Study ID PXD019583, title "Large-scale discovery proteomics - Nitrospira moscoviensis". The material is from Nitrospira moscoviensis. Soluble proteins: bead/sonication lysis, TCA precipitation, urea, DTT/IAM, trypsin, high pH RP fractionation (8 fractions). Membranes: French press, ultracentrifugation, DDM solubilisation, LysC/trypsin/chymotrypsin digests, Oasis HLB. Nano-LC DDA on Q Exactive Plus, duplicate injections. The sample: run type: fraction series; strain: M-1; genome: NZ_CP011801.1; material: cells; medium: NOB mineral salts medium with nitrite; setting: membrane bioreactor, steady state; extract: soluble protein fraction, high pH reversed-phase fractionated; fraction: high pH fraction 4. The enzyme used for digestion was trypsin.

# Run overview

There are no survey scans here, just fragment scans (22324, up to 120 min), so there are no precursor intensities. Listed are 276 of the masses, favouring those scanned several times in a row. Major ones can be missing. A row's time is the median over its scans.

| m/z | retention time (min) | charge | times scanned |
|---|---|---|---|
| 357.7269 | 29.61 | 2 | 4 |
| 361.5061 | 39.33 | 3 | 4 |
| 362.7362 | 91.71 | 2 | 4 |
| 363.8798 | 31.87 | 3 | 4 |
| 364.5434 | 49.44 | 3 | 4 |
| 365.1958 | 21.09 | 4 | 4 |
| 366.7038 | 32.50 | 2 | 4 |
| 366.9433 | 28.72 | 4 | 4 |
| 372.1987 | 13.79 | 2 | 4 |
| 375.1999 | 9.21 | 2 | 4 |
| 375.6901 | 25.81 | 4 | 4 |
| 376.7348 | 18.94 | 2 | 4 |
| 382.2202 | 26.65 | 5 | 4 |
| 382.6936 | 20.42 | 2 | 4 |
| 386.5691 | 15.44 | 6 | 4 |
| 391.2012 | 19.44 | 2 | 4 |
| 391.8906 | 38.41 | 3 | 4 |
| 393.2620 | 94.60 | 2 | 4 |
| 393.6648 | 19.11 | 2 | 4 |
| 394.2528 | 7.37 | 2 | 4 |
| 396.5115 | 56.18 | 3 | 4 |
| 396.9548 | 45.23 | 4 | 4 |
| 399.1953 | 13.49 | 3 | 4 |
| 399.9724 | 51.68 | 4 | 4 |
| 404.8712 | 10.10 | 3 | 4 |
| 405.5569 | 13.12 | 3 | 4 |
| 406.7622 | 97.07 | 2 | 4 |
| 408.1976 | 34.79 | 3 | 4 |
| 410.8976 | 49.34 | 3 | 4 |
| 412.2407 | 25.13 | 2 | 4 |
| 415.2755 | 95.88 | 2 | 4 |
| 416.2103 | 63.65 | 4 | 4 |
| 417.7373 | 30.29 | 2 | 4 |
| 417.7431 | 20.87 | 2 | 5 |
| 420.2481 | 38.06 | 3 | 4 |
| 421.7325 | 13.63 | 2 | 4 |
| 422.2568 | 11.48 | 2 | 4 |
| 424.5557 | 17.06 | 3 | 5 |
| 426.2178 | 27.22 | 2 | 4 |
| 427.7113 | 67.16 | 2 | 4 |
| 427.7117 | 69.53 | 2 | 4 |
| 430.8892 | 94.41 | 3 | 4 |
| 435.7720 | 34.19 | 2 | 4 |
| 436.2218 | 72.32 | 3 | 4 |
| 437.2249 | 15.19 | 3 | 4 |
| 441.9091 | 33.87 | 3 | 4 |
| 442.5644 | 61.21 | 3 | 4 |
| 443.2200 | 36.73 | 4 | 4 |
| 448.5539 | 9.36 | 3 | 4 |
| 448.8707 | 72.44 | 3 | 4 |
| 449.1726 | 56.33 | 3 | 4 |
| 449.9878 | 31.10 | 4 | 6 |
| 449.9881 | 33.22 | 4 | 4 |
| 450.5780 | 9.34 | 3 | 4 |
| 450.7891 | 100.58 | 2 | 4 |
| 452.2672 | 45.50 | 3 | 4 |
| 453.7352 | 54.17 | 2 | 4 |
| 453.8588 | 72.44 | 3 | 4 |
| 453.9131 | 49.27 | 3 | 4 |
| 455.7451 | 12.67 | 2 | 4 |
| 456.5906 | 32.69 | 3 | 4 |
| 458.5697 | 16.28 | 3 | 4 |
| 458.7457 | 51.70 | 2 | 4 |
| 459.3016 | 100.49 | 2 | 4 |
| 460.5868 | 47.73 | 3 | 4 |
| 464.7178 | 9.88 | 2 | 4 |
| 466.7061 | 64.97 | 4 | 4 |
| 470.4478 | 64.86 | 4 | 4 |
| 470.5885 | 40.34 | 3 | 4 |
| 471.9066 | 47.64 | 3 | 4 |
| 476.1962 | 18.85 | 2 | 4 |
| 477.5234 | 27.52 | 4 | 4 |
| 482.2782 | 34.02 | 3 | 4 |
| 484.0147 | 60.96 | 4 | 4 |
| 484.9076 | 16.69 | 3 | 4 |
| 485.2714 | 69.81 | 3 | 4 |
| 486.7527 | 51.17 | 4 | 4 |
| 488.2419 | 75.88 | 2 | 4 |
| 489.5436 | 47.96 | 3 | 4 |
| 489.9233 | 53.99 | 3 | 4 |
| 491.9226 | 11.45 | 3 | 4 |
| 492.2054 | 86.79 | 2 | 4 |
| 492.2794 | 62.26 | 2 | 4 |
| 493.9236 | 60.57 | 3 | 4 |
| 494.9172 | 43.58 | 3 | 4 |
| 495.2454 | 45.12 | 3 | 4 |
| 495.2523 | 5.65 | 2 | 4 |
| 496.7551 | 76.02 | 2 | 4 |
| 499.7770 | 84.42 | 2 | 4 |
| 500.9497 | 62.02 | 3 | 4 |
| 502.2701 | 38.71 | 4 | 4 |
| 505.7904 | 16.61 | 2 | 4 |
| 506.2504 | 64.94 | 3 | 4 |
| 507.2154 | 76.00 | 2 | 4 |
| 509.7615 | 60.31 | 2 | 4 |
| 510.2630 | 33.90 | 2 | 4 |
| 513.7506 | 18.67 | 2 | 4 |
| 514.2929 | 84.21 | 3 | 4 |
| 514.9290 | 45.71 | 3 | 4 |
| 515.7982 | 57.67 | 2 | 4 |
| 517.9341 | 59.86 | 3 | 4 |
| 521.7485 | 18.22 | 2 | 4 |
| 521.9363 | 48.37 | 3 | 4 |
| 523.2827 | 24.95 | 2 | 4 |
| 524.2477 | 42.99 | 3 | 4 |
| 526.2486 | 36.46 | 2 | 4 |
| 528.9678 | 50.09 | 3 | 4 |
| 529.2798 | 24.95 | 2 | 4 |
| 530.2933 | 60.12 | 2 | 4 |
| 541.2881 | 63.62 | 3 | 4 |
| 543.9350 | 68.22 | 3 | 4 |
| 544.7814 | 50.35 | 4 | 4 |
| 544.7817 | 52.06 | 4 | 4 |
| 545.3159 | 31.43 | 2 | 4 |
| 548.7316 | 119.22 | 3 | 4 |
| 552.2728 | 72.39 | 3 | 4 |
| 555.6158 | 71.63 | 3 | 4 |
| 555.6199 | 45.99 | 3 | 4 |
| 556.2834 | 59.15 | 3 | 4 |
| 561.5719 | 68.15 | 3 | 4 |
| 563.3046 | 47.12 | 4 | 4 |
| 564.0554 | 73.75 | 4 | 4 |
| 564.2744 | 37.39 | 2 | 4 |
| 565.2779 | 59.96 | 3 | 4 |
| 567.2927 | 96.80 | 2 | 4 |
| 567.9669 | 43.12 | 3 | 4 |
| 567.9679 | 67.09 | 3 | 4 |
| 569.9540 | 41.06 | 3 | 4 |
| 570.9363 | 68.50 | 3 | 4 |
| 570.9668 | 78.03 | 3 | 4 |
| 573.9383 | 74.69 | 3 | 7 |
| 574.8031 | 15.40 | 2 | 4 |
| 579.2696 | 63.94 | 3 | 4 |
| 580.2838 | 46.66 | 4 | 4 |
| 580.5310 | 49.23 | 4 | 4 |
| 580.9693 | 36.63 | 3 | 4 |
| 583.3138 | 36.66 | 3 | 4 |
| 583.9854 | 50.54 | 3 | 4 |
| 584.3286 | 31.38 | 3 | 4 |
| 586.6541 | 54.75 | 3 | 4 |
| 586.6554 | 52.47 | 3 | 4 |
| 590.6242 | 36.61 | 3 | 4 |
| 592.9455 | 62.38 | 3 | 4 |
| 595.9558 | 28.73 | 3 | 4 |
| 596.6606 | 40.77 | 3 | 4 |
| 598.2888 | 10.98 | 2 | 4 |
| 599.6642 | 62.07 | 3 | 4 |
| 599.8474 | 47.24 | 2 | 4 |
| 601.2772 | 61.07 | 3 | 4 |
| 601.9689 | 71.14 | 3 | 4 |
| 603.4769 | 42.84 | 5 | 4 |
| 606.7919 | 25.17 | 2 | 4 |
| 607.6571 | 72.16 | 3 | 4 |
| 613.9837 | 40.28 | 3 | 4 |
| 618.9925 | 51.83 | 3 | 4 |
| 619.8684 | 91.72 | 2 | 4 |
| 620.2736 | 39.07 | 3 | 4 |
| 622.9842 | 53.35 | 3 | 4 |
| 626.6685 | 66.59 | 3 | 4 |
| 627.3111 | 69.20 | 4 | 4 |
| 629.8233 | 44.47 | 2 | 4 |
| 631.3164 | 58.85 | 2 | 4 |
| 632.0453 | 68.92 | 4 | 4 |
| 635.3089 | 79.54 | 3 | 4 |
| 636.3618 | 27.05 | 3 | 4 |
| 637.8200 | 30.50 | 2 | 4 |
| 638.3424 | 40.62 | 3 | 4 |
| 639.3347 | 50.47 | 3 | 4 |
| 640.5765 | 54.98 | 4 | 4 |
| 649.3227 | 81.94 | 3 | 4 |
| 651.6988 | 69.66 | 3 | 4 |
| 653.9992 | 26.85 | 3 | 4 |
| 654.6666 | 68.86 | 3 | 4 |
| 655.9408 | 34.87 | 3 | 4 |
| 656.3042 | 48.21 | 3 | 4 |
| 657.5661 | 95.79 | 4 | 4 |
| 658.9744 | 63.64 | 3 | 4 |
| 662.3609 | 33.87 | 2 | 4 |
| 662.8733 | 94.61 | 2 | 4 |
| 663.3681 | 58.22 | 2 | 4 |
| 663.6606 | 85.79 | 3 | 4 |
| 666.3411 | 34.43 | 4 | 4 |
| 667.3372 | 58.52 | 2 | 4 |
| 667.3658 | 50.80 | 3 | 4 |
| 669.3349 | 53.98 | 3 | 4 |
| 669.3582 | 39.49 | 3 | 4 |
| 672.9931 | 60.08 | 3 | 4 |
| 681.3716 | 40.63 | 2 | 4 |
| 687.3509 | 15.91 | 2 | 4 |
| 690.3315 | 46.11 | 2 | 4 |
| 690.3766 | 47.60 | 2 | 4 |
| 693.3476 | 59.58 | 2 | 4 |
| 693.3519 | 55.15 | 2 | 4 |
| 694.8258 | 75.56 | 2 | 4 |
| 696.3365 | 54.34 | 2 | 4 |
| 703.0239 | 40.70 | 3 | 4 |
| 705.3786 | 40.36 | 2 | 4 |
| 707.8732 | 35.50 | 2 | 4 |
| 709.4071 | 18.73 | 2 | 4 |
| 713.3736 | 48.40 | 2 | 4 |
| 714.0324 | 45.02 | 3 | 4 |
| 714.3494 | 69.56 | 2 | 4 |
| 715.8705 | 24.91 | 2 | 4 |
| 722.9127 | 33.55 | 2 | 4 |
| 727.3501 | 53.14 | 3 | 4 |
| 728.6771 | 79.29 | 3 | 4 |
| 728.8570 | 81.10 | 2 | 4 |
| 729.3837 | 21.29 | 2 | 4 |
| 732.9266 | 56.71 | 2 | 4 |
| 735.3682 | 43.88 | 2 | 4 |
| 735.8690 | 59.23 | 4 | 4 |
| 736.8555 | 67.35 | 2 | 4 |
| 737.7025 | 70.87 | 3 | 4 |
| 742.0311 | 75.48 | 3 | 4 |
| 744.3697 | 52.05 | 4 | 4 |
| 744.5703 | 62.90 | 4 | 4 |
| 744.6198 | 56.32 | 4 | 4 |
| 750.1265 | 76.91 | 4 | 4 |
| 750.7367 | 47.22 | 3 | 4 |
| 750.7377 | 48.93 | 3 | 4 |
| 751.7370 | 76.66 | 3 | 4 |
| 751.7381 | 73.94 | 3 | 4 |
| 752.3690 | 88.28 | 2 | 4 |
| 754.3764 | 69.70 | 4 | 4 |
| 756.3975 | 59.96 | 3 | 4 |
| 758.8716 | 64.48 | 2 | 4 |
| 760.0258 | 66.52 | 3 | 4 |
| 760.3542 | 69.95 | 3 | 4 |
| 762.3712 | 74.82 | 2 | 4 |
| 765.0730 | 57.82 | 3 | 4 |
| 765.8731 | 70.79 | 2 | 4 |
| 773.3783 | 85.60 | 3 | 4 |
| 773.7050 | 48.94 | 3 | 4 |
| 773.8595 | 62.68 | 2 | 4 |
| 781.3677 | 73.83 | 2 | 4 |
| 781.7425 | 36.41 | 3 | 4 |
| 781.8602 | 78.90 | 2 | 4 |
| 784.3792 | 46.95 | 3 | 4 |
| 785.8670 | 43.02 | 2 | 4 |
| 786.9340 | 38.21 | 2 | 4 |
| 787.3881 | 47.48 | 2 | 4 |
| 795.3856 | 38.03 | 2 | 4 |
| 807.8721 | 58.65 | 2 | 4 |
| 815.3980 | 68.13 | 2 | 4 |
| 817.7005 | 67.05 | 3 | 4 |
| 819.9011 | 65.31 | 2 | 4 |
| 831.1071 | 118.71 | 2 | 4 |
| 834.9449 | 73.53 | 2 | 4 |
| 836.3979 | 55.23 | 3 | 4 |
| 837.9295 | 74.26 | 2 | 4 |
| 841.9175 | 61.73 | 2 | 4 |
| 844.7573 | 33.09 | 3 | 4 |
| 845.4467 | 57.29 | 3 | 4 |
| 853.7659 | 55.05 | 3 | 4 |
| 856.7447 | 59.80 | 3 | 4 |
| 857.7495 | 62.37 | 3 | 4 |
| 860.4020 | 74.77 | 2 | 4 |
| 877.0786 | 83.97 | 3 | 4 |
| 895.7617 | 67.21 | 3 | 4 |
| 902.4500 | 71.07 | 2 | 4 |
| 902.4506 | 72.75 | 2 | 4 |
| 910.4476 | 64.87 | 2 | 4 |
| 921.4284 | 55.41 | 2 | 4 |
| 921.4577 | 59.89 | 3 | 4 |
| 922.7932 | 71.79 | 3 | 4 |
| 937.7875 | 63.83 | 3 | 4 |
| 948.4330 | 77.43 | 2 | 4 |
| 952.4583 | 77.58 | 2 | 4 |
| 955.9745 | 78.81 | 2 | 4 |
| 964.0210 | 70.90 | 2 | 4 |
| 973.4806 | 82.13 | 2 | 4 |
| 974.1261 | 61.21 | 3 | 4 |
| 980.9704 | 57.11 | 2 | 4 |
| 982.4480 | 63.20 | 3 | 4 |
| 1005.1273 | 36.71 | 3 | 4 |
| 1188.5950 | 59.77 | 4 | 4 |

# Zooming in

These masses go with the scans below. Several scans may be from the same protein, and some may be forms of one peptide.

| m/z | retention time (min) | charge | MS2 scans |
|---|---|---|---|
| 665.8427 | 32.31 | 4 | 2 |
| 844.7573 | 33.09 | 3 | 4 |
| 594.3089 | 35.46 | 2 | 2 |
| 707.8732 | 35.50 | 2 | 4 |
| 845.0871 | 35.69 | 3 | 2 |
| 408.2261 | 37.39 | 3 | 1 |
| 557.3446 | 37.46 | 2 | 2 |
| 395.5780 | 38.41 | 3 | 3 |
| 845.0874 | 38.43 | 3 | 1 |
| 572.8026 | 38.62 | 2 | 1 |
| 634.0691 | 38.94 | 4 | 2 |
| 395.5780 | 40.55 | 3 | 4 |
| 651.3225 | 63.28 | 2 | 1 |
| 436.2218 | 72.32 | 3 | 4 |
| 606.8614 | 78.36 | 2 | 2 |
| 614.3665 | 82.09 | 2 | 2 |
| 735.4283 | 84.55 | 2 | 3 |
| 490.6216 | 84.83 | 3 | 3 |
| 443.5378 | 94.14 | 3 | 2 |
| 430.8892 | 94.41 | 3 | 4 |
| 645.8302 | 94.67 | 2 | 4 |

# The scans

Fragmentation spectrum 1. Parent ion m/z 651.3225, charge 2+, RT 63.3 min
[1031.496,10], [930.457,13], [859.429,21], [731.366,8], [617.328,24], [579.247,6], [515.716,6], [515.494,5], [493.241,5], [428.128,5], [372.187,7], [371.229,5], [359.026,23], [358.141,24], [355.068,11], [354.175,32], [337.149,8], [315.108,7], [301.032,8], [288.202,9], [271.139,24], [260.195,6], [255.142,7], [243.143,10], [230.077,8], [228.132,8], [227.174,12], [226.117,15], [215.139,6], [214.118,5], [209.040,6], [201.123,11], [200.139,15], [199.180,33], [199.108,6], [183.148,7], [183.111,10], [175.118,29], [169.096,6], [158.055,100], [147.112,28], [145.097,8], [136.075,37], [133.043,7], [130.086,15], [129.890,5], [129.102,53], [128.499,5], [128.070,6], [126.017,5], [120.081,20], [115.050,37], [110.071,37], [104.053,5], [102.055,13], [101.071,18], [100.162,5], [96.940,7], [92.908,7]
Peak assignments: y1 +K = 147.112 | y2 +I = 260.195 | y5 +PME = 617.328 | y6 +N = 731.366 | y8 +GA = 859.429 | y9 +A = 930.457 | b1 +[Carbamyl]-N = 158.055 | b2 +I = 271.139 | b3 +T = 372.187 | y1-H2O = 129.102 | y1-NH3 = 130.086 | y3-H2O = 371.229 | b3-H2O = 354.175 | a2 = 243.143 | internal-PME = 358.141 | imm. E = 102.055 | imm. M = 104.053
Peptide: [Carbamyl]-NITAGANPMEIK
How sure: strong, 90%
Could also be: -
Protein: Chaperonin GroEL (groEL, A0A0K2G9S5)

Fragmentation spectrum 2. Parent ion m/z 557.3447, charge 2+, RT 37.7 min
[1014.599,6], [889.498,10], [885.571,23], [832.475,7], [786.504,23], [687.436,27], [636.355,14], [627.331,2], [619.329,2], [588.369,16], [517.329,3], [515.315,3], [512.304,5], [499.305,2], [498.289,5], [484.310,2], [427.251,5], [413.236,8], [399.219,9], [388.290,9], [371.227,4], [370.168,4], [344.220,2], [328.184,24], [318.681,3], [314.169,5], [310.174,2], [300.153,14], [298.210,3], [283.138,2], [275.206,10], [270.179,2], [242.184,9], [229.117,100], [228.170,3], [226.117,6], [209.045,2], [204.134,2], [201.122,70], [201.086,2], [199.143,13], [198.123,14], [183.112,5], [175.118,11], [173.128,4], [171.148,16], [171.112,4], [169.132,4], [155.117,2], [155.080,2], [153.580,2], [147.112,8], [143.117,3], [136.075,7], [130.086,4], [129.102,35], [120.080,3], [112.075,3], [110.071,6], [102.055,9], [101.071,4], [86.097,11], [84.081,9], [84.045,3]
Peak assignments: y1 +K = 147.112 | y2 +K = 275.206 | y3 +L = 388.290 | y4 +E = 517.329 | y5 +A = 588.369 | y6 +V = 687.436 | y6++ = 344.220 | y7 +V = 786.504 | y8 +V = 885.571 | b2 +VE = 229.117 | b3 +V = 328.184 | b4 +V = 427.251 | y1-H2O = 129.102 | y1-NH3 = 130.086 | b3-H2O = 310.174 | a2 = 201.122 | internal-VA-CO = 143.117 | internal-VA = 171.112 | internal-VV-CO = 171.148 | internal-VV = 199.143 | internal-AE = 201.086 | internal-LK = 242.184 | internal-VVA = 270.179 | internal-VVV = 298.210 | internal-VAE = 300.153 | internal-AEL = 314.169 | internal-ELK = 371.227 | internal-VVAE = 399.219 | internal-VAEL = 413.236 | imm. E-H2O = 84.045 | imm. K-NH3 = 84.081 | imm. L/I = 86.097 | imm. E = 102.055
Peptide: VEVVVAELKK
How sure: very strong, 99%
Could also be: -
Protein: Chaperonin GroEL (groEL, A0A0K2G9S5)

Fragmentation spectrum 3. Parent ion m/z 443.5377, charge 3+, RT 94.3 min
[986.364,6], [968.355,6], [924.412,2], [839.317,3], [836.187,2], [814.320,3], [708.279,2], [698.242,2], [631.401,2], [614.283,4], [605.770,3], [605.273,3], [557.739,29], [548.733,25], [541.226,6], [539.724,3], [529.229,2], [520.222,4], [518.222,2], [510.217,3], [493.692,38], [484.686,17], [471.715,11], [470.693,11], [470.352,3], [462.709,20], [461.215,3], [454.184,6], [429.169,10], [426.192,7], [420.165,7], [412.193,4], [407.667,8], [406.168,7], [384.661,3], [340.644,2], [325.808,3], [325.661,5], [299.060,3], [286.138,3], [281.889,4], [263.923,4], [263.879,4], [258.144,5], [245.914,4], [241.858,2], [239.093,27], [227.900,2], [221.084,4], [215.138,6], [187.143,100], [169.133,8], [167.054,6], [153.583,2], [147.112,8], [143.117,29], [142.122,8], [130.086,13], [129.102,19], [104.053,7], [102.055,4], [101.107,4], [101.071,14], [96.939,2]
Peak assignments: y1 +K = 147.112 | y8++ = 471.715 | y9++ +D = 529.229 | y10++ +G = 557.739 | y11++ +I = 614.283 | b2 +TI = 215.138 | y1-H2O = 129.102 | y1-NH3 = 130.086 | y2-H2O = 258.144 | y6-H2O = 698.242 | y7-H2O++ = 406.168 | y8-H2O = 924.412 | y8-H2O++ = 462.709 | y9-H2O++ = 520.222 | y10-H2O++ = 548.733 | y11-H2O++ = 605.273 | y11-NH3++ = 605.770 | a2 = 187.143 | internal-IGD = 286.138 | imm. K = 101.107 | imm. E = 102.055 | imm. M = 104.053
Peptide: TIGDLIAEAMEK and a calcium ion in place of two protons (+37.947 Da), position not fixed by the fragments
How sure: weak, 40%
Could also be: -
Protein: Chaperonin GroEL (groEL, A0A0K2G9S5), if the peptide is right

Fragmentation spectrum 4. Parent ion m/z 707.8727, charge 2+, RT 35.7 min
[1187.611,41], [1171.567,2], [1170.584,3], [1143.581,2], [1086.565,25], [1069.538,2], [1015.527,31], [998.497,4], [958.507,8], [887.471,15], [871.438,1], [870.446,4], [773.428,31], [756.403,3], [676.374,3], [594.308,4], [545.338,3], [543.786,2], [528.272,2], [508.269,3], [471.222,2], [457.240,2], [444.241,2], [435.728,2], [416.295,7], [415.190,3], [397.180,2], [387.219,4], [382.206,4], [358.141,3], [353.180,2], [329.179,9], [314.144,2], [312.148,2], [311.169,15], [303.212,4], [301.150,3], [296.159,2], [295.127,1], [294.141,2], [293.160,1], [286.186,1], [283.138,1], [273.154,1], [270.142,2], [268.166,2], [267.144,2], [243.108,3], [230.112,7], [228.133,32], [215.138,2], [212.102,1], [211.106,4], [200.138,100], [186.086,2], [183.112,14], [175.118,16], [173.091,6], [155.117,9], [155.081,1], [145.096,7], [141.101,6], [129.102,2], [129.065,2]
Peak assignments: y1 +R = 175.118 | y2 +K = 303.212 | y3 +I = 416.295 | y4 +E = 545.338 | y5 +M = 676.374 | y6 +P = 773.428 | y6++ = 387.219 | y7 +N = 887.471 | y7++ = 444.241 | y8 +A = 958.507 | y9 +G = 1015.527 | y9++ = 508.269 | y10 +A = 1086.565 | y10++ = 543.786 | y11 +T = 1187.611 | y11++ = 594.308 | b2 +NI = 228.133 | b3 +T = 329.179 | b5 +AG = 457.240 | b6 +A = 528.272 | y2-NH3 = 286.186 | y6-NH3 = 756.403 | y7-NH3 = 870.446 | y7-NH3++ = 435.728 | y9-NH3 = 998.497 | y10-NH3 = 1069.538 | y11-NH3 = 1170.584 | b2-NH3 = 211.106 | b3-H2O = 311.169 | b4-H2O = 382.206 | a2 = 200.138 | internal-AG = 129.065 | internal-TA-CO = 145.096 | internal-TA-H2O = 155.081 | internal-TA = 173.091 | internal-AN = 186.086 | internal-NP = 212.102 | internal-IT = 215.138 | internal-TAG = 230.112 | internal-GAN = 243.108 | internal-ANP = 283.138 | internal-TAGA = 301.150 | internal-AGAN = 314.144 | internal-PME = 358.141 | internal-PMEI = 471.222
Peptide: NITAGANPMEIKR
How sure: very strong, 99%
Could also be: -
Protein: Chaperonin GroEL (groEL, A0A0K2G9S5)

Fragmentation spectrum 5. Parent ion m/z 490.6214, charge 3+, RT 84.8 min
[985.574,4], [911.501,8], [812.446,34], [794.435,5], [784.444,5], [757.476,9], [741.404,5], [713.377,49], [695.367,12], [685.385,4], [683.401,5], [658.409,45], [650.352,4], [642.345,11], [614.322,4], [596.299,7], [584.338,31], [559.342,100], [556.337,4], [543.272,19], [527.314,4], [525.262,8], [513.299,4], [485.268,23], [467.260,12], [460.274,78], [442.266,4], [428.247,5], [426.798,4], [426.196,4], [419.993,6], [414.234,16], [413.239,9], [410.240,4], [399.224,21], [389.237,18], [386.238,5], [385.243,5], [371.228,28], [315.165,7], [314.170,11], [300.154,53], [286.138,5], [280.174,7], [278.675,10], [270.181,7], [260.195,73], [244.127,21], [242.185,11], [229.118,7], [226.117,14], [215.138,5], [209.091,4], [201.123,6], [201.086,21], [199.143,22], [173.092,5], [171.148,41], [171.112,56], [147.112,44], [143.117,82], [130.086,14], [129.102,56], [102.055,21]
Peak assignments: y1 +K = 147.112 | y2 +L = 260.195 | y3 +E = 389.237 | y4 +A = 460.274 | y5 +V = 559.342 | y5++ = 280.174 | y6 +V = 658.409 | y7 +V = 757.476 | b2 +GI = 171.112 | b3 +D = 286.138 | b4 +K = 414.234 | b5 +A = 485.268 | b6 +V = 584.338 | b7 +E = 713.377 | b8 +V = 812.446 | y1-H2O = 129.102 | y1-NH3 = 130.086 | y2-H2O = 242.185 | y3-H2O = 371.228 | y4-H2O = 442.266 | b5-H2O = 467.260 | b7-H2O = 695.367 | b8-H2O = 794.435 | a2 = 143.117 | a4 = 386.238 | a7 = 685.385 | internal-VV-CO = 171.148 | internal-AE-CO = 173.092 | internal-VV = 199.143 | internal-AE = 201.086 | internal-ID-CO = 201.123 | internal-ID = 229.118 | internal-DK = 244.127 | internal-VVA = 270.181 | internal-AVE = 300.154 | internal-AEL = 314.170 | internal-DKA = 315.165 | internal-AVEV = 399.224 | internal-VAEL = 413.239 | internal-IDKA = 428.247 | imm. E = 102.055
Peptide: GIDKAVEVVVAELK
How sure: very strong, 99%
Could also be: -
Protein: Chaperonin GroEL (groEL, A0A0K2G9S5)

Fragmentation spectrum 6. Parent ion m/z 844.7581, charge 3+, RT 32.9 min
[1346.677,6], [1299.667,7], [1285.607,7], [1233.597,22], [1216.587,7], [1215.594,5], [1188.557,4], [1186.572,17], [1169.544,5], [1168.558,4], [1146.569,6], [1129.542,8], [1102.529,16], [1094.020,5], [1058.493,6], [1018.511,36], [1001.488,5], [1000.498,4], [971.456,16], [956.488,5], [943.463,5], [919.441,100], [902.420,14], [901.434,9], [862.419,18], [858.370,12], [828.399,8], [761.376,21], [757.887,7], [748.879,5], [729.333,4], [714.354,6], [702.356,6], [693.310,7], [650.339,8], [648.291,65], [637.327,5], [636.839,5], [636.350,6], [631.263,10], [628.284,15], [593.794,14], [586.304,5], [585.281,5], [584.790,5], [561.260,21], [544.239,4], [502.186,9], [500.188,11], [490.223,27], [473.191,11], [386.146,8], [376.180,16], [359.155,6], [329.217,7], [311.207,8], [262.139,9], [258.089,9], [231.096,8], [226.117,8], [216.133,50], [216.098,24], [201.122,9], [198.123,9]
Peak assignments: y2 +DK = 262.139 | y3 +N = 376.180 | y4 +N = 490.223 | y5 +A = 561.260 | y6 +S = 648.291 | y7 +I = 761.376 | y8 +T = 862.419 | y9 +G = 919.441 | y10 +V = 1018.511 | y11 +Q = 1146.569 | y12 +S = 1233.597 | y13 +I = 1346.677 | y20++ = 1102.529 | b2 +LS = 201.122 | b3 +K = 329.217 | b5 +PC[Carbamidomethyl] = 586.304 | b6 +Q = 714.354 | b7 +N = 828.399 | b8 +K = 956.488 | b10 +TE = 1186.572 | b10++ = 593.794 | b11 +I = 1299.667 | b11++ = 650.339 | b13++ +SQ = 757.887 | y3-NH3 = 359.155 | y4-NH3 = 473.191 | y5-NH3 = 544.239 | y6-NH3 = 631.263 | y9-H2O = 901.434 | y9-NH3 = 902.420 | y10-H2O = 1000.498 | y10-NH3 = 1001.488 | y11-NH3 = 1129.542 | y12-H2O = 1215.594 | y20-NH3++ = 1094.020 | b3-H2O = 311.207 | b10-NH3 = 1169.544 | b10-H2O++ = 584.790 | b10-NH3++ = 585.281 | b13-H2O++ = 748.879 | internal-SK-H2O = 198.123 | internal-SQ = 216.098 | internal-SK = 216.133 | internal-TE = 231.096 | internal-PC[Carbamidomethyl] = 258.089 | internal-PC[Carbamidomethyl]Q = 386.146 | internal-PC[Carbamidomethyl]QN = 500.188 | internal-PC[Carbamidomethyl]QNK = 628.284 | internal-PC[Carbamidomethyl]QNKT = 729.333
Peptide: LSKPC[Carbamidomethyl]QNKTEISQVGTISANNDK
How sure: very strong, 99%
Could also be: -
Protein: Chaperonin GroEL (groEL, A0A0K2G9S5)

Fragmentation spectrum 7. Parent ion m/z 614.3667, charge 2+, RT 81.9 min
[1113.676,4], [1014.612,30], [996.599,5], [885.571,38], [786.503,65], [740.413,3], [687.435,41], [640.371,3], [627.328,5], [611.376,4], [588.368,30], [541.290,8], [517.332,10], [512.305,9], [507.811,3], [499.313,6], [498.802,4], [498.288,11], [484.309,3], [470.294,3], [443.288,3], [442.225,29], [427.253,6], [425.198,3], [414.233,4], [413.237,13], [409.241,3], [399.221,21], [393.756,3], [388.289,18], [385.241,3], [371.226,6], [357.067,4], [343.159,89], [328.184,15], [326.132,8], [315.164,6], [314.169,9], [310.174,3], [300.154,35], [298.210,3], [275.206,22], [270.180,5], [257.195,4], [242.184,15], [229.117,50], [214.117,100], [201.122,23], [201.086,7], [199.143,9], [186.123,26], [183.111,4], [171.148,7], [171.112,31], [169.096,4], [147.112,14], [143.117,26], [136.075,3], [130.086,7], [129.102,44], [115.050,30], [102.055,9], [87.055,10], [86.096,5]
Compared with scan 2, this peptide measures about 114.04 Da heavier. Shared peaks include scan 2's y1, y2, y3, y4, y5, y6, y7 and y8. Shifted by that mass: scan 2's b2 to 343.159 (b3 here), b3 to 442.225 (b4 here), b4 to 541.290 (b5 here).
Peak assignments: y1 +K = 147.112 | y2 +K = 275.206 | y3 +L = 388.289 | y4 +E = 517.332 | y5 +A = 588.368 | y6 +V = 687.435 | y7 +V = 786.503 | y7++ = 393.756 | y8 +V = 885.571 | y8++ = 443.288 | y9 +E = 1014.612 | y9++ = 507.811 | y10 +V = 1113.676 | b1 +[Carbamyl]-A = 115.050 | b2 +V = 214.117 | b3 +E = 343.159 | b4 +V = 442.225 | b5 +V = 541.290 | y1-H2O = 129.102 | y1-NH3 = 130.086 | y2-H2O = 257.195 | y7-NH3++ = 385.241 | y9-H2O = 996.599 | y9-H2O++ = 498.802 | a1 = 87.055 | a2 = 186.123 | a3 = 315.164 | a4 = 414.233 | internal-VA-CO = 143.117 | internal-VA = 171.112 | internal-VV-CO = 171.148 | internal-VV = 199.143 | internal-AE = 201.086 | internal-VE-CO = 201.122 | internal-VE = 229.117 | internal-LK = 242.184 | internal-VVA = 270.180 | internal-VVV = 298.210 | internal-VAE = 300.154 | internal-VEV-H2O = 310.174 | internal-AEL = 314.169 | internal-VEV = 328.184 | internal-ELK = 371.226 | internal-VVAE = 399.221 | internal-VAEL = 413.237 | internal-VEVV = 427.253 | imm. L/I = 86.096 | imm. E = 102.055
Peptide: [Carbamyl]-AVEVVVAELKK
How sure: strong, 85%
Could also be: -
Protein: Chaperonin GroEL (groEL, A0A0K2G9S5)

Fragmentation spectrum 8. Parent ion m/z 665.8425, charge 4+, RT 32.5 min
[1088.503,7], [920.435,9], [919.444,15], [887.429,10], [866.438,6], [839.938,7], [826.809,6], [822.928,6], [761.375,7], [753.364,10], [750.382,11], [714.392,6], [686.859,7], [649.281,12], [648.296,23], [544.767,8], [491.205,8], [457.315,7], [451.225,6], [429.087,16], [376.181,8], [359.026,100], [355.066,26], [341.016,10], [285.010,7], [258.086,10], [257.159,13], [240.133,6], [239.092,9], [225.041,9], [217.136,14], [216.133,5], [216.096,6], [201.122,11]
Against scan 6, the neutral mass is about 128.09 Da heavier. Recurring here: that scan's y3, y6, y7 and y9. Shifted by that mass: scan 6's b3 to 457.315 (b4 here), b5 to 714.392 (b6 here).
Peak assignments: y3 +NDK = 376.181 | y6 +SAN = 648.296 | y7 +I = 761.375 | y9 +GT = 919.444 | b4 = 457.315 | b6 +PC[Carbamidomethyl] = 714.392 | y9-H2O++ = 451.225
Peptide: KLSKPC[Carbamidomethyl]QNKTEISQVGTISANNDK
How sure: strong, 90%
Could also be: -
Protein: Chaperonin GroEL (groEL, A0A0K2G9S5)

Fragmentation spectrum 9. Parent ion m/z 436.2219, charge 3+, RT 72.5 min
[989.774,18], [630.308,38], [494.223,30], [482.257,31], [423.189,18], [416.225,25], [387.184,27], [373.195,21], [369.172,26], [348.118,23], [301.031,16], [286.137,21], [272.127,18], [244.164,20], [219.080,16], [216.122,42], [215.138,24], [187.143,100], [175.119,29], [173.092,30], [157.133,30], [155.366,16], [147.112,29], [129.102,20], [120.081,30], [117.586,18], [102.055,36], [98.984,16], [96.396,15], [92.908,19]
Peak assignments: y1 +K = 147.112 | y3 +M[Oxidation]E = 423.189 | y4 +A = 494.223 | b2 +TI = 215.138 | b4 +GD = 387.184 | y1-H2O = 129.102 | y6-CH4SO = 630.308 | b4-H2O = 369.172 | b5-H2O = 482.257 | a2 = 187.143 | a3 = 244.164 | internal-IGD = 286.137 | internal-EAM[Oxidation] = 348.118 | imm. E = 102.055
Peptide: TIGDLIAEAM[Oxidation]EK
How sure: strong, 90%
Could also be: -
Protein: Chaperonin GroEL (groEL, A0A0K2G9S5)

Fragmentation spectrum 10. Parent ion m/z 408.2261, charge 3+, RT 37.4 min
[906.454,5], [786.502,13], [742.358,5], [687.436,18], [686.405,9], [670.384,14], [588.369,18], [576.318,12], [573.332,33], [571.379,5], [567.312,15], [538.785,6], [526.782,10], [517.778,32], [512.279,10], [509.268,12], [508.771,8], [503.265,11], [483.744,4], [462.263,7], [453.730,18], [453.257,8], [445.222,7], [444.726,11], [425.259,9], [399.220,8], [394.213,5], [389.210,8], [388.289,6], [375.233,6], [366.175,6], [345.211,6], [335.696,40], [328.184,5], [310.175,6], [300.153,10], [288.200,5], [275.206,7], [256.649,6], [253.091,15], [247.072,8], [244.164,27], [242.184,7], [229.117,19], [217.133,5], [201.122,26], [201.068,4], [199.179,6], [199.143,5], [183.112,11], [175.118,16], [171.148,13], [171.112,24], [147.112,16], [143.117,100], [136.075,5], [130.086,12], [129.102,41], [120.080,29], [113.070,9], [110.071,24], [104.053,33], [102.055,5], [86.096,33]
Peak assignments: none made
Peptide: unidentified

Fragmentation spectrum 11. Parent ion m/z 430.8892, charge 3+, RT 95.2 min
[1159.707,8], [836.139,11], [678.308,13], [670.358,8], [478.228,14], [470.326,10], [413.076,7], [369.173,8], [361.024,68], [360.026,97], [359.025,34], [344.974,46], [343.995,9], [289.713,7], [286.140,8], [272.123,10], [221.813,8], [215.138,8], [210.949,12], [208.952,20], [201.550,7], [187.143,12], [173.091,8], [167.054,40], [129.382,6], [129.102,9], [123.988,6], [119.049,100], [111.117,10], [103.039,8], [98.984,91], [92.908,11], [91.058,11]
Peak assignments: y4 = 478.228 | y6 +AE = 678.308 | b2 +TI = 215.138 | y1-H2O = 129.102 | b4-H2O = 369.173 | a2 = 187.143
Peptide: TIGDLIAEAMEK
How sure: strong, 90%
Could also be: -
Protein: Chaperonin GroEL (groEL, A0A0K2G9S5)

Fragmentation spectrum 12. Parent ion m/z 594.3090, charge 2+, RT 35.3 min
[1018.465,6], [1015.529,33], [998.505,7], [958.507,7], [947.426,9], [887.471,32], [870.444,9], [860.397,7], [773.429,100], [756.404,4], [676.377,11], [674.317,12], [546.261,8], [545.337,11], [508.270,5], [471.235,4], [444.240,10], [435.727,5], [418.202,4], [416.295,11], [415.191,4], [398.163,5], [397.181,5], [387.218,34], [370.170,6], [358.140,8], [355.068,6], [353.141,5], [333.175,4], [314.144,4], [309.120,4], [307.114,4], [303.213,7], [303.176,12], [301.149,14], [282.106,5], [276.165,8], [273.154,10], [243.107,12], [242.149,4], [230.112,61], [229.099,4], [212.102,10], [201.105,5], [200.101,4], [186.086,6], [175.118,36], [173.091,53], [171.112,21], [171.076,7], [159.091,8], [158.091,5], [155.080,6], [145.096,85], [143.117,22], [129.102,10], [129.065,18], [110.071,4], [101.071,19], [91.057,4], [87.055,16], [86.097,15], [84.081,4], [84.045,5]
Compared with scan 4, the neutral mass is about 227.13 Da lighter. Recurring here: scan 4's y5, y6, y6++, y7, y7++, y8, y9 and y9++. Moved by the same mass: scan 4's b5 to 230.112 (b3 here), b6 to 301.149 (b4 here).
Peak assignments: y1 +R = 175.118 | y2 +K = 303.213 | y3 +I = 416.295 | y4 +E = 545.337 | y5 +M = 676.377 | y6 +P = 773.429 | y6++ = 387.218 | y7 +N = 887.471 | y7++ = 444.240 | y8 +A = 958.507 | y9 +G = 1015.529 | y9++ = 508.270 | b2 +TA = 173.091 | b3 +G = 230.112 | b4 +A = 301.149 | b5 +N = 415.191 | y1-NH3 = 158.091 | y6-NH3 = 756.404 | y7-NH3 = 870.444 | y7-NH3++ = 435.727 | y9-NH3 = 998.505 | b2-H2O = 155.080 | b3-H2O = 212.102 | b5-H2O = 397.181 | b5-NH3 = 398.163 | a2 = 145.096 | a4 = 273.154 | internal-AG-CO = 101.071 | internal-AG = 129.065 | internal-AN = 186.086 | internal-AGA = 200.101 | internal-PM-CO = 201.105 | internal-PM = 229.099 | internal-GAN = 243.107 | internal-AGAN = 314.144 | internal-PME = 358.140 | imm. E-H2O = 84.045 | imm. K-NH3 = 84.081 | imm. L/I = 86.097 | imm. N = 87.055
Peptide: TAGANPMEIKR
How sure: very strong, 99%
Could also be: -
Protein: Chaperonin GroEL (groEL, A0A0K2G9S5)

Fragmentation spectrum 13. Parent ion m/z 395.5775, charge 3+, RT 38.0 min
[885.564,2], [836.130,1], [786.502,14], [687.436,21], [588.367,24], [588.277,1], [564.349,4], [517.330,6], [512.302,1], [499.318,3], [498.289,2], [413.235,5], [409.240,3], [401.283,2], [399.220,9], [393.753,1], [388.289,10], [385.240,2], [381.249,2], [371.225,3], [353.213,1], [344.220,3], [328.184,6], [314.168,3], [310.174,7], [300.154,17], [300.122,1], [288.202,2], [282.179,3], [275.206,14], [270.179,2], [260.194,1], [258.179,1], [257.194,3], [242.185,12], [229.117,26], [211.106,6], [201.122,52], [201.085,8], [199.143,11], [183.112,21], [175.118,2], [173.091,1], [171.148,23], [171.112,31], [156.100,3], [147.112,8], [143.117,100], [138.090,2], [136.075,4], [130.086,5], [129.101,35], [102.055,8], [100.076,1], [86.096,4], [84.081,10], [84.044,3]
Relative to scan 7, this peptide measures about 43.01 Da lighter. Shared peaks include scan 7's y2, y3, y4, y5, y6, y7, y7++ and y8. Shifted by that mass: scan 7's b2 to 171.112, b3 to 300.154, b4 to 399.220, b5 to 498.289.
Peak assignments: y1 +K = 147.112 | y2 +K = 275.206 | y3 +L = 388.289 | y4 +E = 517.330 | y5 +A = 588.367 | y6 +V = 687.436 | y6++ = 344.220 | y7 +V = 786.502 | y7++ = 393.753 | y8 +V = 885.564 | b2 +AV = 171.112 | b3 +E = 300.154 | b4 +V = 399.220 | b5 +V = 498.289 | y1-H2O = 129.101 | y1-NH3 = 130.086 | y2-H2O = 257.194 | y2-NH3 = 258.179 | y4-H2O = 499.318 | y7-NH3++ = 385.240 | a2 = 143.117 | a4 = 371.225 | internal-VV-CO = 171.148 | internal-AE-CO = 173.091 | internal-VV = 199.143 | internal-AE = 201.085 | internal-VE-CO = 201.122 | internal-VE-H2O = 211.106 | internal-VE = 229.117 | internal-LK = 242.185 | internal-VVA = 270.179 | internal-VEV-H2O = 310.174 | internal-AEL = 314.168 | internal-VEV = 328.184 | internal-VAEL = 413.235 | imm. E-H2O = 84.044 | imm. K-NH3 = 84.081 | imm. L/I = 86.096 | imm. E = 102.055
Peptide: AVEVVVAELKK
How sure: very strong, 99%
Could also be: -
Protein: Chaperonin GroEL (groEL, A0A0K2G9S5)

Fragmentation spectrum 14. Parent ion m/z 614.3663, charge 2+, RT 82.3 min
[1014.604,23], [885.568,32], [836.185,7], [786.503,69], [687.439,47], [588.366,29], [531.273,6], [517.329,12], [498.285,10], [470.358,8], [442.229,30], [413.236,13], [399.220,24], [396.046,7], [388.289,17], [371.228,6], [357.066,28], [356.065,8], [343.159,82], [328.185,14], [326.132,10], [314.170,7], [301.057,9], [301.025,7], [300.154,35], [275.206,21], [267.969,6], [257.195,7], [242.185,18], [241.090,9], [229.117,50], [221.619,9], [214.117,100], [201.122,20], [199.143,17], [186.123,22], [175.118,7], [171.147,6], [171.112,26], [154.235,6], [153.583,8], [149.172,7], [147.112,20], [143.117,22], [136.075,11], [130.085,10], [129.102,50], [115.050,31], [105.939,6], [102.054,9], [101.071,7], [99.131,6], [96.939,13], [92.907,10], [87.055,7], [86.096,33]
Same precursor as scan 7 and at about the same time. The peaks in common include that scan's y2, y3, y4, y5, y6, y7, y8 and y9.
Peak assignments: y1 +K = 147.112 | y2 +K = 275.206 | y3 +L = 388.289 | y4 +E = 517.329 | y5 +A = 588.366 | y6 +V = 687.439 | y7 +V = 786.503 | y8 +V = 885.568 | y9 +E = 1014.604 | b1 +[Carbamyl]-A = 115.050 | b2 +V = 214.117 | b3 +E = 343.159 | b4 +V = 442.229 | y1-H2O = 129.102 | y1-NH3 = 130.085 | y2-H2O = 257.195 | a1 = 87.055 | a2 = 186.123 | internal-VA-CO = 143.117 | internal-VA = 171.112 | internal-VV-CO = 171.147 | internal-VV = 199.143 | internal-VE-CO = 201.122 | internal-VE = 229.117 | internal-LK = 242.185 | internal-VAE = 300.154 | internal-AEL = 314.170 | internal-VEV = 328.185 | internal-ELK = 371.228 | internal-VVAE = 399.220 | internal-VAEL = 413.236 | imm. L/I = 86.096 | imm. E = 102.054
Peptide: [Carbamyl]-AVEVVVAELKK
How sure: strong, 85%
Could also be: -
Protein: Chaperonin GroEL (groEL, A0A0K2G9S5)

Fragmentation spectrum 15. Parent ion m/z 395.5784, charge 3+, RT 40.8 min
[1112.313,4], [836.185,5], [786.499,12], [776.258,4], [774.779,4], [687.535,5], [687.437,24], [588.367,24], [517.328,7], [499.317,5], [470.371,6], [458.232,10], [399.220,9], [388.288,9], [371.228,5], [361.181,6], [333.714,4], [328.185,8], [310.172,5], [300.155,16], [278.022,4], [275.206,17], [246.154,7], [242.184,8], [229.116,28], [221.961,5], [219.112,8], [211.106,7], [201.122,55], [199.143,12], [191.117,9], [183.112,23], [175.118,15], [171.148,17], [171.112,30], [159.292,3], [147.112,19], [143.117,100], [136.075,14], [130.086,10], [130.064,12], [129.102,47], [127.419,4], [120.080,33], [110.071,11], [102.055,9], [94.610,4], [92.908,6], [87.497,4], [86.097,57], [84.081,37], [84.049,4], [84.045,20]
Same precursor as scan 13, but 3 min later. The peaks in common include that scan's b4, y1, y2, y3, y4, y5, y6 and y7.
Peak assignments: y1 +K = 147.112 | y2 +K = 275.206 | y3 +L = 388.288 | y4 +E = 517.328 | y5 +A = 588.367 | y6 +V = 687.437 | y7 +V = 786.499 | b2 +AV = 171.112 | b3 +E = 300.155 | b4 +V = 399.220 | y1-H2O = 129.102 | y1-NH3 = 130.086 | y4-H2O = 499.317 | a2 = 143.117 | a4 = 371.228 | internal-VV-CO = 171.148 | internal-VV = 199.143 | internal-VE-CO = 201.122 | internal-VE-H2O = 211.106 | internal-VE = 229.116 | internal-LK = 242.184 | internal-VEV-H2O = 310.172 | internal-VEV = 328.185 | imm. E-H2O = 84.045 | imm. K-NH3 = 84.081 | imm. L/I = 86.097 | imm. E = 102.055
Peptide: AVEVVVAELKK
How sure: very strong, 99%
Could also be: -
Protein: Chaperonin GroEL (groEL, A0A0K2G9S5)

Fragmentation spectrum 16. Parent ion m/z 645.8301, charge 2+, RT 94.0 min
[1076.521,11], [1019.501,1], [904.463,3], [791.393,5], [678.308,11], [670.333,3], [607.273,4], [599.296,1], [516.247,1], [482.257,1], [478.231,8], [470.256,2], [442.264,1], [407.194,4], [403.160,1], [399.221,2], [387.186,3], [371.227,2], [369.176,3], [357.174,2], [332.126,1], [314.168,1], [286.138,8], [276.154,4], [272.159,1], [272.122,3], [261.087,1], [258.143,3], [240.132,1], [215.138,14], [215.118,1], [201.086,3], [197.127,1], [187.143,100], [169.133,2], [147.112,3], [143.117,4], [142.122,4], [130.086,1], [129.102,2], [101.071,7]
The same neutral mass as scan 11, in a different charge state. Shared peaks include scan 11's b2, y4 and y6.
Peak assignments: y1 +K = 147.112 | y2 +E = 276.154 | y3 +M = 407.194 | y4 +A = 478.231 | y5 +E = 607.273 | y6 +A = 678.308 | y7 +I = 791.393 | y9 +DL = 1019.501 | y10 +G = 1076.521 | b2 +TI = 215.138 | b3 +G = 272.159 | b4 +D = 387.186 | y1-H2O = 129.102 | y1-NH3 = 130.086 | y2-H2O = 258.143 | b2-H2O = 197.127 | b4-H2O = 369.176 | b5-H2O = 482.257 | a2 = 187.143 | internal-AE = 201.086 | internal-ME = 261.087 | internal-AEA = 272.122 | internal-IGD = 286.138 | internal-IAE = 314.168 | internal-EAM = 332.126 | internal-IGDL = 399.221 | internal-AEAM = 403.160
Peptide: TIGDLIAEAMEK
How sure: very strong, 99%
Could also be: -
Protein: Chaperonin GroEL (groEL, A0A0K2G9S5)

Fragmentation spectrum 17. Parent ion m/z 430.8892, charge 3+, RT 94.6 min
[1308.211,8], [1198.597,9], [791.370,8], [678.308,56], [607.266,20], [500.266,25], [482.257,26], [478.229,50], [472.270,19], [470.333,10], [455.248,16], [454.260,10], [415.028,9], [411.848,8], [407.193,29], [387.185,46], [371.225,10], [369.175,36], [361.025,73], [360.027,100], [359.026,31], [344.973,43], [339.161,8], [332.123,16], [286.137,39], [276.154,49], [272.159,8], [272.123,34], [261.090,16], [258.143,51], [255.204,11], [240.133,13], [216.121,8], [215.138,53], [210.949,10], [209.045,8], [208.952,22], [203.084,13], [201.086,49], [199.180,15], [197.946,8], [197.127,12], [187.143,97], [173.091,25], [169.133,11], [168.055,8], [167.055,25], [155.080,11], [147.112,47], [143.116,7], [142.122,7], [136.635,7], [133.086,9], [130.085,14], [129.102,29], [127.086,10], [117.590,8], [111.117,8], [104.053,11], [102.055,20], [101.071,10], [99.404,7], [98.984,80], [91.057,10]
The same precursor as scan 11. Recurring here: that scan's b2, y4 and y6.
Peak assignments: y1 +K = 147.112 | y2 +E = 276.154 | y3 +M = 407.193 | y4 +A = 478.229 | y5 +E = 607.266 | y6 +A = 678.308 | b2 +TI = 215.138 | b3 +G = 272.159 | b4 +D = 387.185 | b5 +L = 500.266 | y1-H2O = 129.102 | y1-NH3 = 130.085 | y2-H2O = 258.143 | b2-H2O = 197.127 | b4-H2O = 369.175 | b5-H2O = 482.257 | a2 = 187.143 | a5 = 472.270 | internal-AE-CO = 173.091 | internal-AE = 201.086 | internal-AM = 203.084 | internal-ME = 261.090 | internal-AEA = 272.123 | internal-IGD = 286.137 | internal-EAM = 332.123 | imm. E = 102.055 | imm. M = 104.053
Peptide: TIGDLIAEAMEK
How sure: very strong, 99%
Could also be: -
Protein: Chaperonin GroEL (groEL, A0A0K2G9S5)

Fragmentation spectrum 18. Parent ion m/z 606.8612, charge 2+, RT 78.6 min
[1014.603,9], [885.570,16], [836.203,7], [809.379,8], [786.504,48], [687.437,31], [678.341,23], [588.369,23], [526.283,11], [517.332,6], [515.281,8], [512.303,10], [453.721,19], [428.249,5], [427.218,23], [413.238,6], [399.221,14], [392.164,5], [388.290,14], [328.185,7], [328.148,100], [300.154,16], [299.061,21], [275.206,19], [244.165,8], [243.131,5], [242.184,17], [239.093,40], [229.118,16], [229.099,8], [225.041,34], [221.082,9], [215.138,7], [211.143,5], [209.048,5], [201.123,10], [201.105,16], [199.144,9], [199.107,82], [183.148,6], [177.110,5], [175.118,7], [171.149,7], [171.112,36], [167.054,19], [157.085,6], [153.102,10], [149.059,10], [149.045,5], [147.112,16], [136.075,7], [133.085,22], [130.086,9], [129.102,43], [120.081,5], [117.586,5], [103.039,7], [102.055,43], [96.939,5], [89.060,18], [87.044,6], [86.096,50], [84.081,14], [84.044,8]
Compared with scan 15, this peptide measures about 27.99 Da heavier. The peaks in common include that scan's y1, y2, y3, y4, y5, y6 and y7. Shifted by that mass: that scan's b2 to 199.107, b3 to 328.148, b4 to 427.218.
Peak assignments: y1 +K = 147.112 | y2 +K = 275.206 | y3 +L = 388.290 | y4 +E = 517.332 | y5 +A = 588.369 | y6 +V = 687.437 | y7 +V = 786.504 | y8 +V = 885.570 | y9 +E = 1014.603 | b2 +[Formyl]-AV = 199.107 | b3 +E = 328.148 | b4 +V = 427.218 | b5 +V = 526.283 | y1-H2O = 129.102 | y1-NH3 = 130.086 | a2 = 171.112 | a3 = 300.154 | a4 = 399.221 | internal-VV-CO = 171.149 | internal-VV = 199.144 | internal-VE-CO = 201.123 | internal-EL-CO = 215.138 | internal-VE = 229.118 | internal-LK = 242.184 | internal-EL = 243.131 | internal-VEV = 328.185 | internal-VAEL = 413.238 | imm. E-H2O = 84.044 | imm. K-NH3 = 84.081 | imm. L/I = 86.096 | imm. E = 102.055
Peptide: [Formyl]-AVEVVVAELKK
How sure: strong, 85%
Could also be: -
Protein: Chaperonin GroEL (groEL, A0A0K2G9S5)

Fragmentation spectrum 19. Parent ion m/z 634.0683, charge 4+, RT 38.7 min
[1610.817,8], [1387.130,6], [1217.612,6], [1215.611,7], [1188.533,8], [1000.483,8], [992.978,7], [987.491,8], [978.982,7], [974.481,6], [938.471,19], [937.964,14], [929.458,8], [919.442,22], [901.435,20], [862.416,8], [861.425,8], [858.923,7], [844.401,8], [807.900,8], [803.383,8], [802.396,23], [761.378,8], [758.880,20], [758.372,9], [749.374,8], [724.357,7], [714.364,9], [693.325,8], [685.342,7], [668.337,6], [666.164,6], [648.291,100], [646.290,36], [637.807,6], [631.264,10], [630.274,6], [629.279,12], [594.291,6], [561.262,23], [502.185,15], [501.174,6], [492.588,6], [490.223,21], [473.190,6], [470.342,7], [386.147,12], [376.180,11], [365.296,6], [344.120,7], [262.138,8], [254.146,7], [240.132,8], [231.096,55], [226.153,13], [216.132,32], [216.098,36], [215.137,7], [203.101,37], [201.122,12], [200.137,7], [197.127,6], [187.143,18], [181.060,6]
Relative to scan 6, the neutral mass is about 0.99 Da heavier. Recurring here: scan 6's y2, y3, y4, y5, y6, y7, y8 and y9. Shifted by that mass, divided by the ion's charge: scan 6's b10++ to 594.291, b13++ to 758.372.
Peak assignments: y2 +DK = 262.138 | y3 +N = 376.180 | y4 +N = 490.223 | y5 +A = 561.262 | y6 +S = 648.291 | y7 +I = 761.378 | y8 +T = 862.416 | y9 +G = 919.442 | y18++ = 974.481 | b2 +LS = 201.122 | b6 = 714.364 | b10++ = 594.291 | b13++ +ISQ = 758.372 | b14++ +V = 807.900 | y4-NH3 = 473.190 | y6-H2O = 630.274 | y6-NH3 = 631.264 | y8-H2O = 844.401 | y9-H2O = 901.435 | b12-H2O++ = 685.342 | b13-H2O++ = 749.374 | internal-NND = 344.120 | internal-PC[Carbamidomethyl]Q = 386.147 | internal-PC[Carbamidomethyl]QN[Deamidated] = 501.174
Peptide: LSKPC[Carbamidomethyl]QN[Deamidated]KTEISQVGTISANNDK
How sure: moderate, 80%
Could also be: LSKPC[Carbamidomethyl]QNKTEISQ[Deamidated]VGTISANNDK (very weak, 5%)
These differ only in where the modification sits.
Protein: Chaperonin GroEL (groEL, A0A0K2G9S5)

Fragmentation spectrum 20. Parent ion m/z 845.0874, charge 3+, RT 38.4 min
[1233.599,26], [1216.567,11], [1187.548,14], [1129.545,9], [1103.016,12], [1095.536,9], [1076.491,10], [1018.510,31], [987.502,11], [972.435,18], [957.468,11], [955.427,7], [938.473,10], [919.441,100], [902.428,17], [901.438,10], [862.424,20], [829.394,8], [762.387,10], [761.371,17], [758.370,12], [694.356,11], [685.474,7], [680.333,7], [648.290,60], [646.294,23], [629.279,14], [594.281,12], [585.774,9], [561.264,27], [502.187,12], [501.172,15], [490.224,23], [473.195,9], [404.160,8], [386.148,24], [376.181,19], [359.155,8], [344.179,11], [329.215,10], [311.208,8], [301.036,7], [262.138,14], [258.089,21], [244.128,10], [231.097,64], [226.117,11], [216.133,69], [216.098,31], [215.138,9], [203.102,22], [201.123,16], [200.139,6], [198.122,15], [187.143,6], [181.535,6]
Relative to scan 6, the neutral mass is about 0.99 Da heavier. The peaks in common include scan 6's y4, y5, y6, y7, y8, y9, y10 and y12. Shifted by that mass, divided by the ion's charge: scan 6's b7 to 829.394, b8 to 957.468, b10 to 1187.548, b10++ to 594.281, b13++ to 758.370.
Peak assignments: y2 +DK = 262.138 | y3 +N = 376.181 | y4 +N = 490.224 | y5 +A = 561.264 | y6 +S = 648.290 | y7 +I = 761.371 | y8 +T = 862.424 | y9 +G = 919.441 | y10 +V = 1018.510 | y12 +SQ = 1233.599 | y20++ = 1103.016 | b2 +LS = 201.123 | b3 +K = 329.215 | b7 = 829.394 | b8 +K = 957.468 | b10 +TE = 1187.548 | b10++ = 594.281 | b12++ +IS = 694.356 | b13++ +Q = 758.370 | y2-H2O = 244.128 | y3-NH3 = 359.155 | y4-NH3 = 473.195 | y9-H2O = 901.438 | y9-NH3 = 902.428 | y11-NH3 = 1129.545 | y12-NH3 = 1216.567 | b3-H2O = 311.208 | b10-NH3++ = 585.774 | internal-TI-CO = 187.143 | internal-SK-H2O = 198.122 | internal-TE-CO = 203.102 | internal-TI = 215.138 | internal-SQ = 216.098 | internal-SK = 216.133 | internal-TE = 231.097 | internal-PC[Carbamidomethyl] = 258.089 | internal-TEI = 344.179 | internal-PC[Carbamidomethyl]Q = 386.148 | internal-PC[Carbamidomethyl]QN[Deamidated] = 501.172
Peptide: LSKPC[Carbamidomethyl]QN[Deamidated]KTEISQVGTISANNDK
How sure: moderate, 80%
Could also be: LSKPC[Carbamidomethyl]Q[Deamidated]NKTEISQVGTISANNDK (very weak, 15%)
These differ only in where the modification sits.
Protein: Chaperonin GroEL (groEL, A0A0K2G9S5)

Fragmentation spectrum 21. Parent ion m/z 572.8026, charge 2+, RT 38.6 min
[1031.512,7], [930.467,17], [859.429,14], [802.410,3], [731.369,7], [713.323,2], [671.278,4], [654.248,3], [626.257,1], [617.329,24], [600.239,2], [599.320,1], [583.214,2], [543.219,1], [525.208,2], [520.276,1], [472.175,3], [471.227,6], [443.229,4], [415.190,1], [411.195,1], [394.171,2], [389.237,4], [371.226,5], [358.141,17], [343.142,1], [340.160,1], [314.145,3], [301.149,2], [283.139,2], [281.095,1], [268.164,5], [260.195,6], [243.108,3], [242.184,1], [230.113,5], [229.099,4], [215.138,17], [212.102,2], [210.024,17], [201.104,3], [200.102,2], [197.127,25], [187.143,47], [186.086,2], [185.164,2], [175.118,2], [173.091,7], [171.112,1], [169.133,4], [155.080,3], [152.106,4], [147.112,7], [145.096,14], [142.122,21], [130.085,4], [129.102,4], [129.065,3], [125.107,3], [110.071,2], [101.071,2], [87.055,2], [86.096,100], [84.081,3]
Against scan 1, this peptide measures about 157.04 Da lighter. Recurring here: that scan's y1, y2, y5, y6, y8 and y9.
Peak assignments: y1 +K = 147.112 | y2 +I = 260.195 | y3 +E = 389.237 | y4 +M = 520.276 | y5 +P = 617.329 | y6 +N = 731.369 | y7 +A = 802.410 | y8 +G = 859.429 | y9 +A = 930.467 | y10 +T = 1031.512 | b2 +IT = 215.138 | y1-H2O = 129.102 | y1-NH3 = 130.085 | y2-H2O = 242.184 | y3-H2O = 371.226 | y5-H2O = 599.320 | b2-H2O = 197.127 | b3-H2O = 268.164 | a2 = 187.143 | internal-AG-CO = 101.071 | internal-AG = 129.065 | internal-TA-CO = 145.096 | internal-TA-H2O = 155.080 | internal-TA = 173.091 | internal-AN = 186.086 | internal-AGA = 200.102 | internal-PM-CO = 201.104 | internal-NP = 212.102 | internal-PM = 229.099 | internal-TAG = 230.113 | internal-GAN = 243.108 | internal-ANP = 283.139 | internal-TAGA = 301.149 | internal-AGAN = 314.145 | internal-GANP = 340.160 | internal-NPM = 343.142 | internal-PME = 358.141 | internal-PMEI = 471.227 | imm. K-NH3 = 84.081 | imm. L/I = 86.096 | imm. N = 87.055
Peptide: ITAGANPMEIK
How sure: very strong, 99%
Could also be: -
Protein: Chaperonin GroEL (groEL, A0A0K2G9S5)

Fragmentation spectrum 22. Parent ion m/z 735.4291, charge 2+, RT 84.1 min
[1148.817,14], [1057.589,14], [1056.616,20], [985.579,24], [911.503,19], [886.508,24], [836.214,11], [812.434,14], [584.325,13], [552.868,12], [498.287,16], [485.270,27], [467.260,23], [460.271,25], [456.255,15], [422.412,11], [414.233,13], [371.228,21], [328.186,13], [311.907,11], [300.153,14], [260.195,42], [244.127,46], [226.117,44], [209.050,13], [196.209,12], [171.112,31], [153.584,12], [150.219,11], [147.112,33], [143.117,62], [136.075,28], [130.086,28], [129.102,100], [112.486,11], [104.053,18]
Same neutral mass as scan 5, in a different charge state. The peaks in common include scan 5's b2, b4, b5, b6, b8, y1, y2 and y4.
Peak assignments: y1 +K = 147.112 | y2 +L = 260.195 | y4 +AE = 460.271 | y8 = 886.508 | y9 +V = 985.579 | y10 +A = 1056.616 | b2 +GI = 171.112 | b4 +DK = 414.233 | b5 +A = 485.270 | b6 +V = 584.325 | b8 +EV = 812.434 | b9 +V = 911.503 | b9++ = 456.255 | y1-H2O = 129.102 | y1-NH3 = 130.086 | y3-H2O = 371.228 | b5-H2O = 467.260 | a2 = 143.117 | internal-DK = 244.127 | internal-AVE = 300.153
Peptide: GIDKAVEVVVAELK
How sure: very strong, 99%
Could also be: -
Protein: Chaperonin GroEL (groEL, A0A0K2G9S5)

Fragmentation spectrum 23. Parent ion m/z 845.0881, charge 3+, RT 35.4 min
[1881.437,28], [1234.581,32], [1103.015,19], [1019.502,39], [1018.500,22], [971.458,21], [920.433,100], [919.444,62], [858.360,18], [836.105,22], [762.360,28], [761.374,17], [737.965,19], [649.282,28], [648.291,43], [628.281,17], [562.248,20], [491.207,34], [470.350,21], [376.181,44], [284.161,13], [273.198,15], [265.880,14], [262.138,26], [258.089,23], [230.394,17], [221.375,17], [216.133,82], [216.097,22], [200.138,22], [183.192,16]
Against scan 6, this peptide measures about 0.99 Da heavier. Recurring here: that scan's y2 and y3. Moved by the same mass: scan 6's y4 to 491.207, y5 to 562.248, y6 to 649.282, y7 to 762.360, y9 to 920.433.
Peak assignments: y2 +DK = 262.138 | y3 +N = 376.181 | y4 +N[Deamidated] = 491.207 | y5 +A = 562.248 | y6 +S = 649.282 | y7 +I = 762.360 | y9 +GT = 920.433 | y10 +V = 1019.502 | y12 +SQ = 1234.581 | y20++ = 1103.015 | internal-SQ = 216.097 | internal-SK = 216.133 | internal-PC[Carbamidomethyl] = 258.089 | internal-PC[Carbamidomethyl]QNK = 628.281
Peptide: LSKPC[Carbamidomethyl]QNKTEISQVGTISAN[Deamidated]NDK
How sure: moderate, 70%
Could also be: LSKPC[Carbamidomethyl]QNKTEISQVGTISANN[Deamidated]DK (very weak, 15%)
These differ only in where the modification sits.
Protein: Chaperonin GroEL (groEL, A0A0K2G9S5)

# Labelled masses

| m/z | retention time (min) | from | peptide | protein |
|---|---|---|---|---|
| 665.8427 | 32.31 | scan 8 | KLSKPC[Carbamidomethyl]QNKTEISQVGTISANNDK | groEL |
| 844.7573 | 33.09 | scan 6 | LSKPC[Carbamidomethyl]QNKTEISQVGTISANNDK | groEL |
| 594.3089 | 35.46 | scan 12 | TAGANPMEIKR | groEL |
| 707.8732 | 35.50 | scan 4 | NITAGANPMEIKR | groEL |
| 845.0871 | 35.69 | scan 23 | LSKPC[Carbamidomethyl]QNKTEISQVGTISAN[Deamidated]NDK (site uncertain) | groEL |
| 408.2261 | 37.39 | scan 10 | not assigned | - |
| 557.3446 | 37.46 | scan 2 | VEVVVAELKK | groEL |
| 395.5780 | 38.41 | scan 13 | AVEVVVAELKK | groEL |
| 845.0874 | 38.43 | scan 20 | LSKPC[Carbamidomethyl]QN[Deamidated]KTEISQVGTISANNDK (site uncertain) | groEL |
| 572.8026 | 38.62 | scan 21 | ITAGANPMEIK | groEL |
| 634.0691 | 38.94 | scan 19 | LSKPC[Carbamidomethyl]QN[Deamidated]KTEISQVGTISANNDK (site uncertain) | groEL |
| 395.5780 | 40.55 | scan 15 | AVEVVVAELKK | groEL |
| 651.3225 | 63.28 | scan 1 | [Carbamyl]-NITAGANPMEIK | groEL |
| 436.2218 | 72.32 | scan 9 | TIGDLIAEAM[Oxidation]EK | groEL |
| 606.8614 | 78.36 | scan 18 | [Formyl]-AVEVVVAELKK | groEL |
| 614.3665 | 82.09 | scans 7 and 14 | [Carbamyl]-AVEVVVAELKK | groEL |
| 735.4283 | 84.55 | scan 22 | GIDKAVEVVVAELK | groEL |
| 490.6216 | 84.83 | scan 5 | GIDKAVEVVVAELK | groEL |
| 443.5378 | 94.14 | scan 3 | TIGDLIAEAMEK with a calcium ion in place of two protons (+37.947 Da); the site is not settled (only a guess) | groEL, if the peptide is right |
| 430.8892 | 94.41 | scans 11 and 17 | TIGDLIAEAMEK | groEL |
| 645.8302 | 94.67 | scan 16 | TIGDLIAEAMEK | groEL |

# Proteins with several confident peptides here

- Scans 1, 2, 4, 5, 6, 7, 8, 9, 11, 12, 13, 14, 15, 16, 17, 18, 19, 20, 21, 22 and 23: 10 peptides of Chaperonin GroEL (groEL, A0A0K2G9S5). These scans cover residues 105-167 of its 545 residues. Scan 3 may belong here too.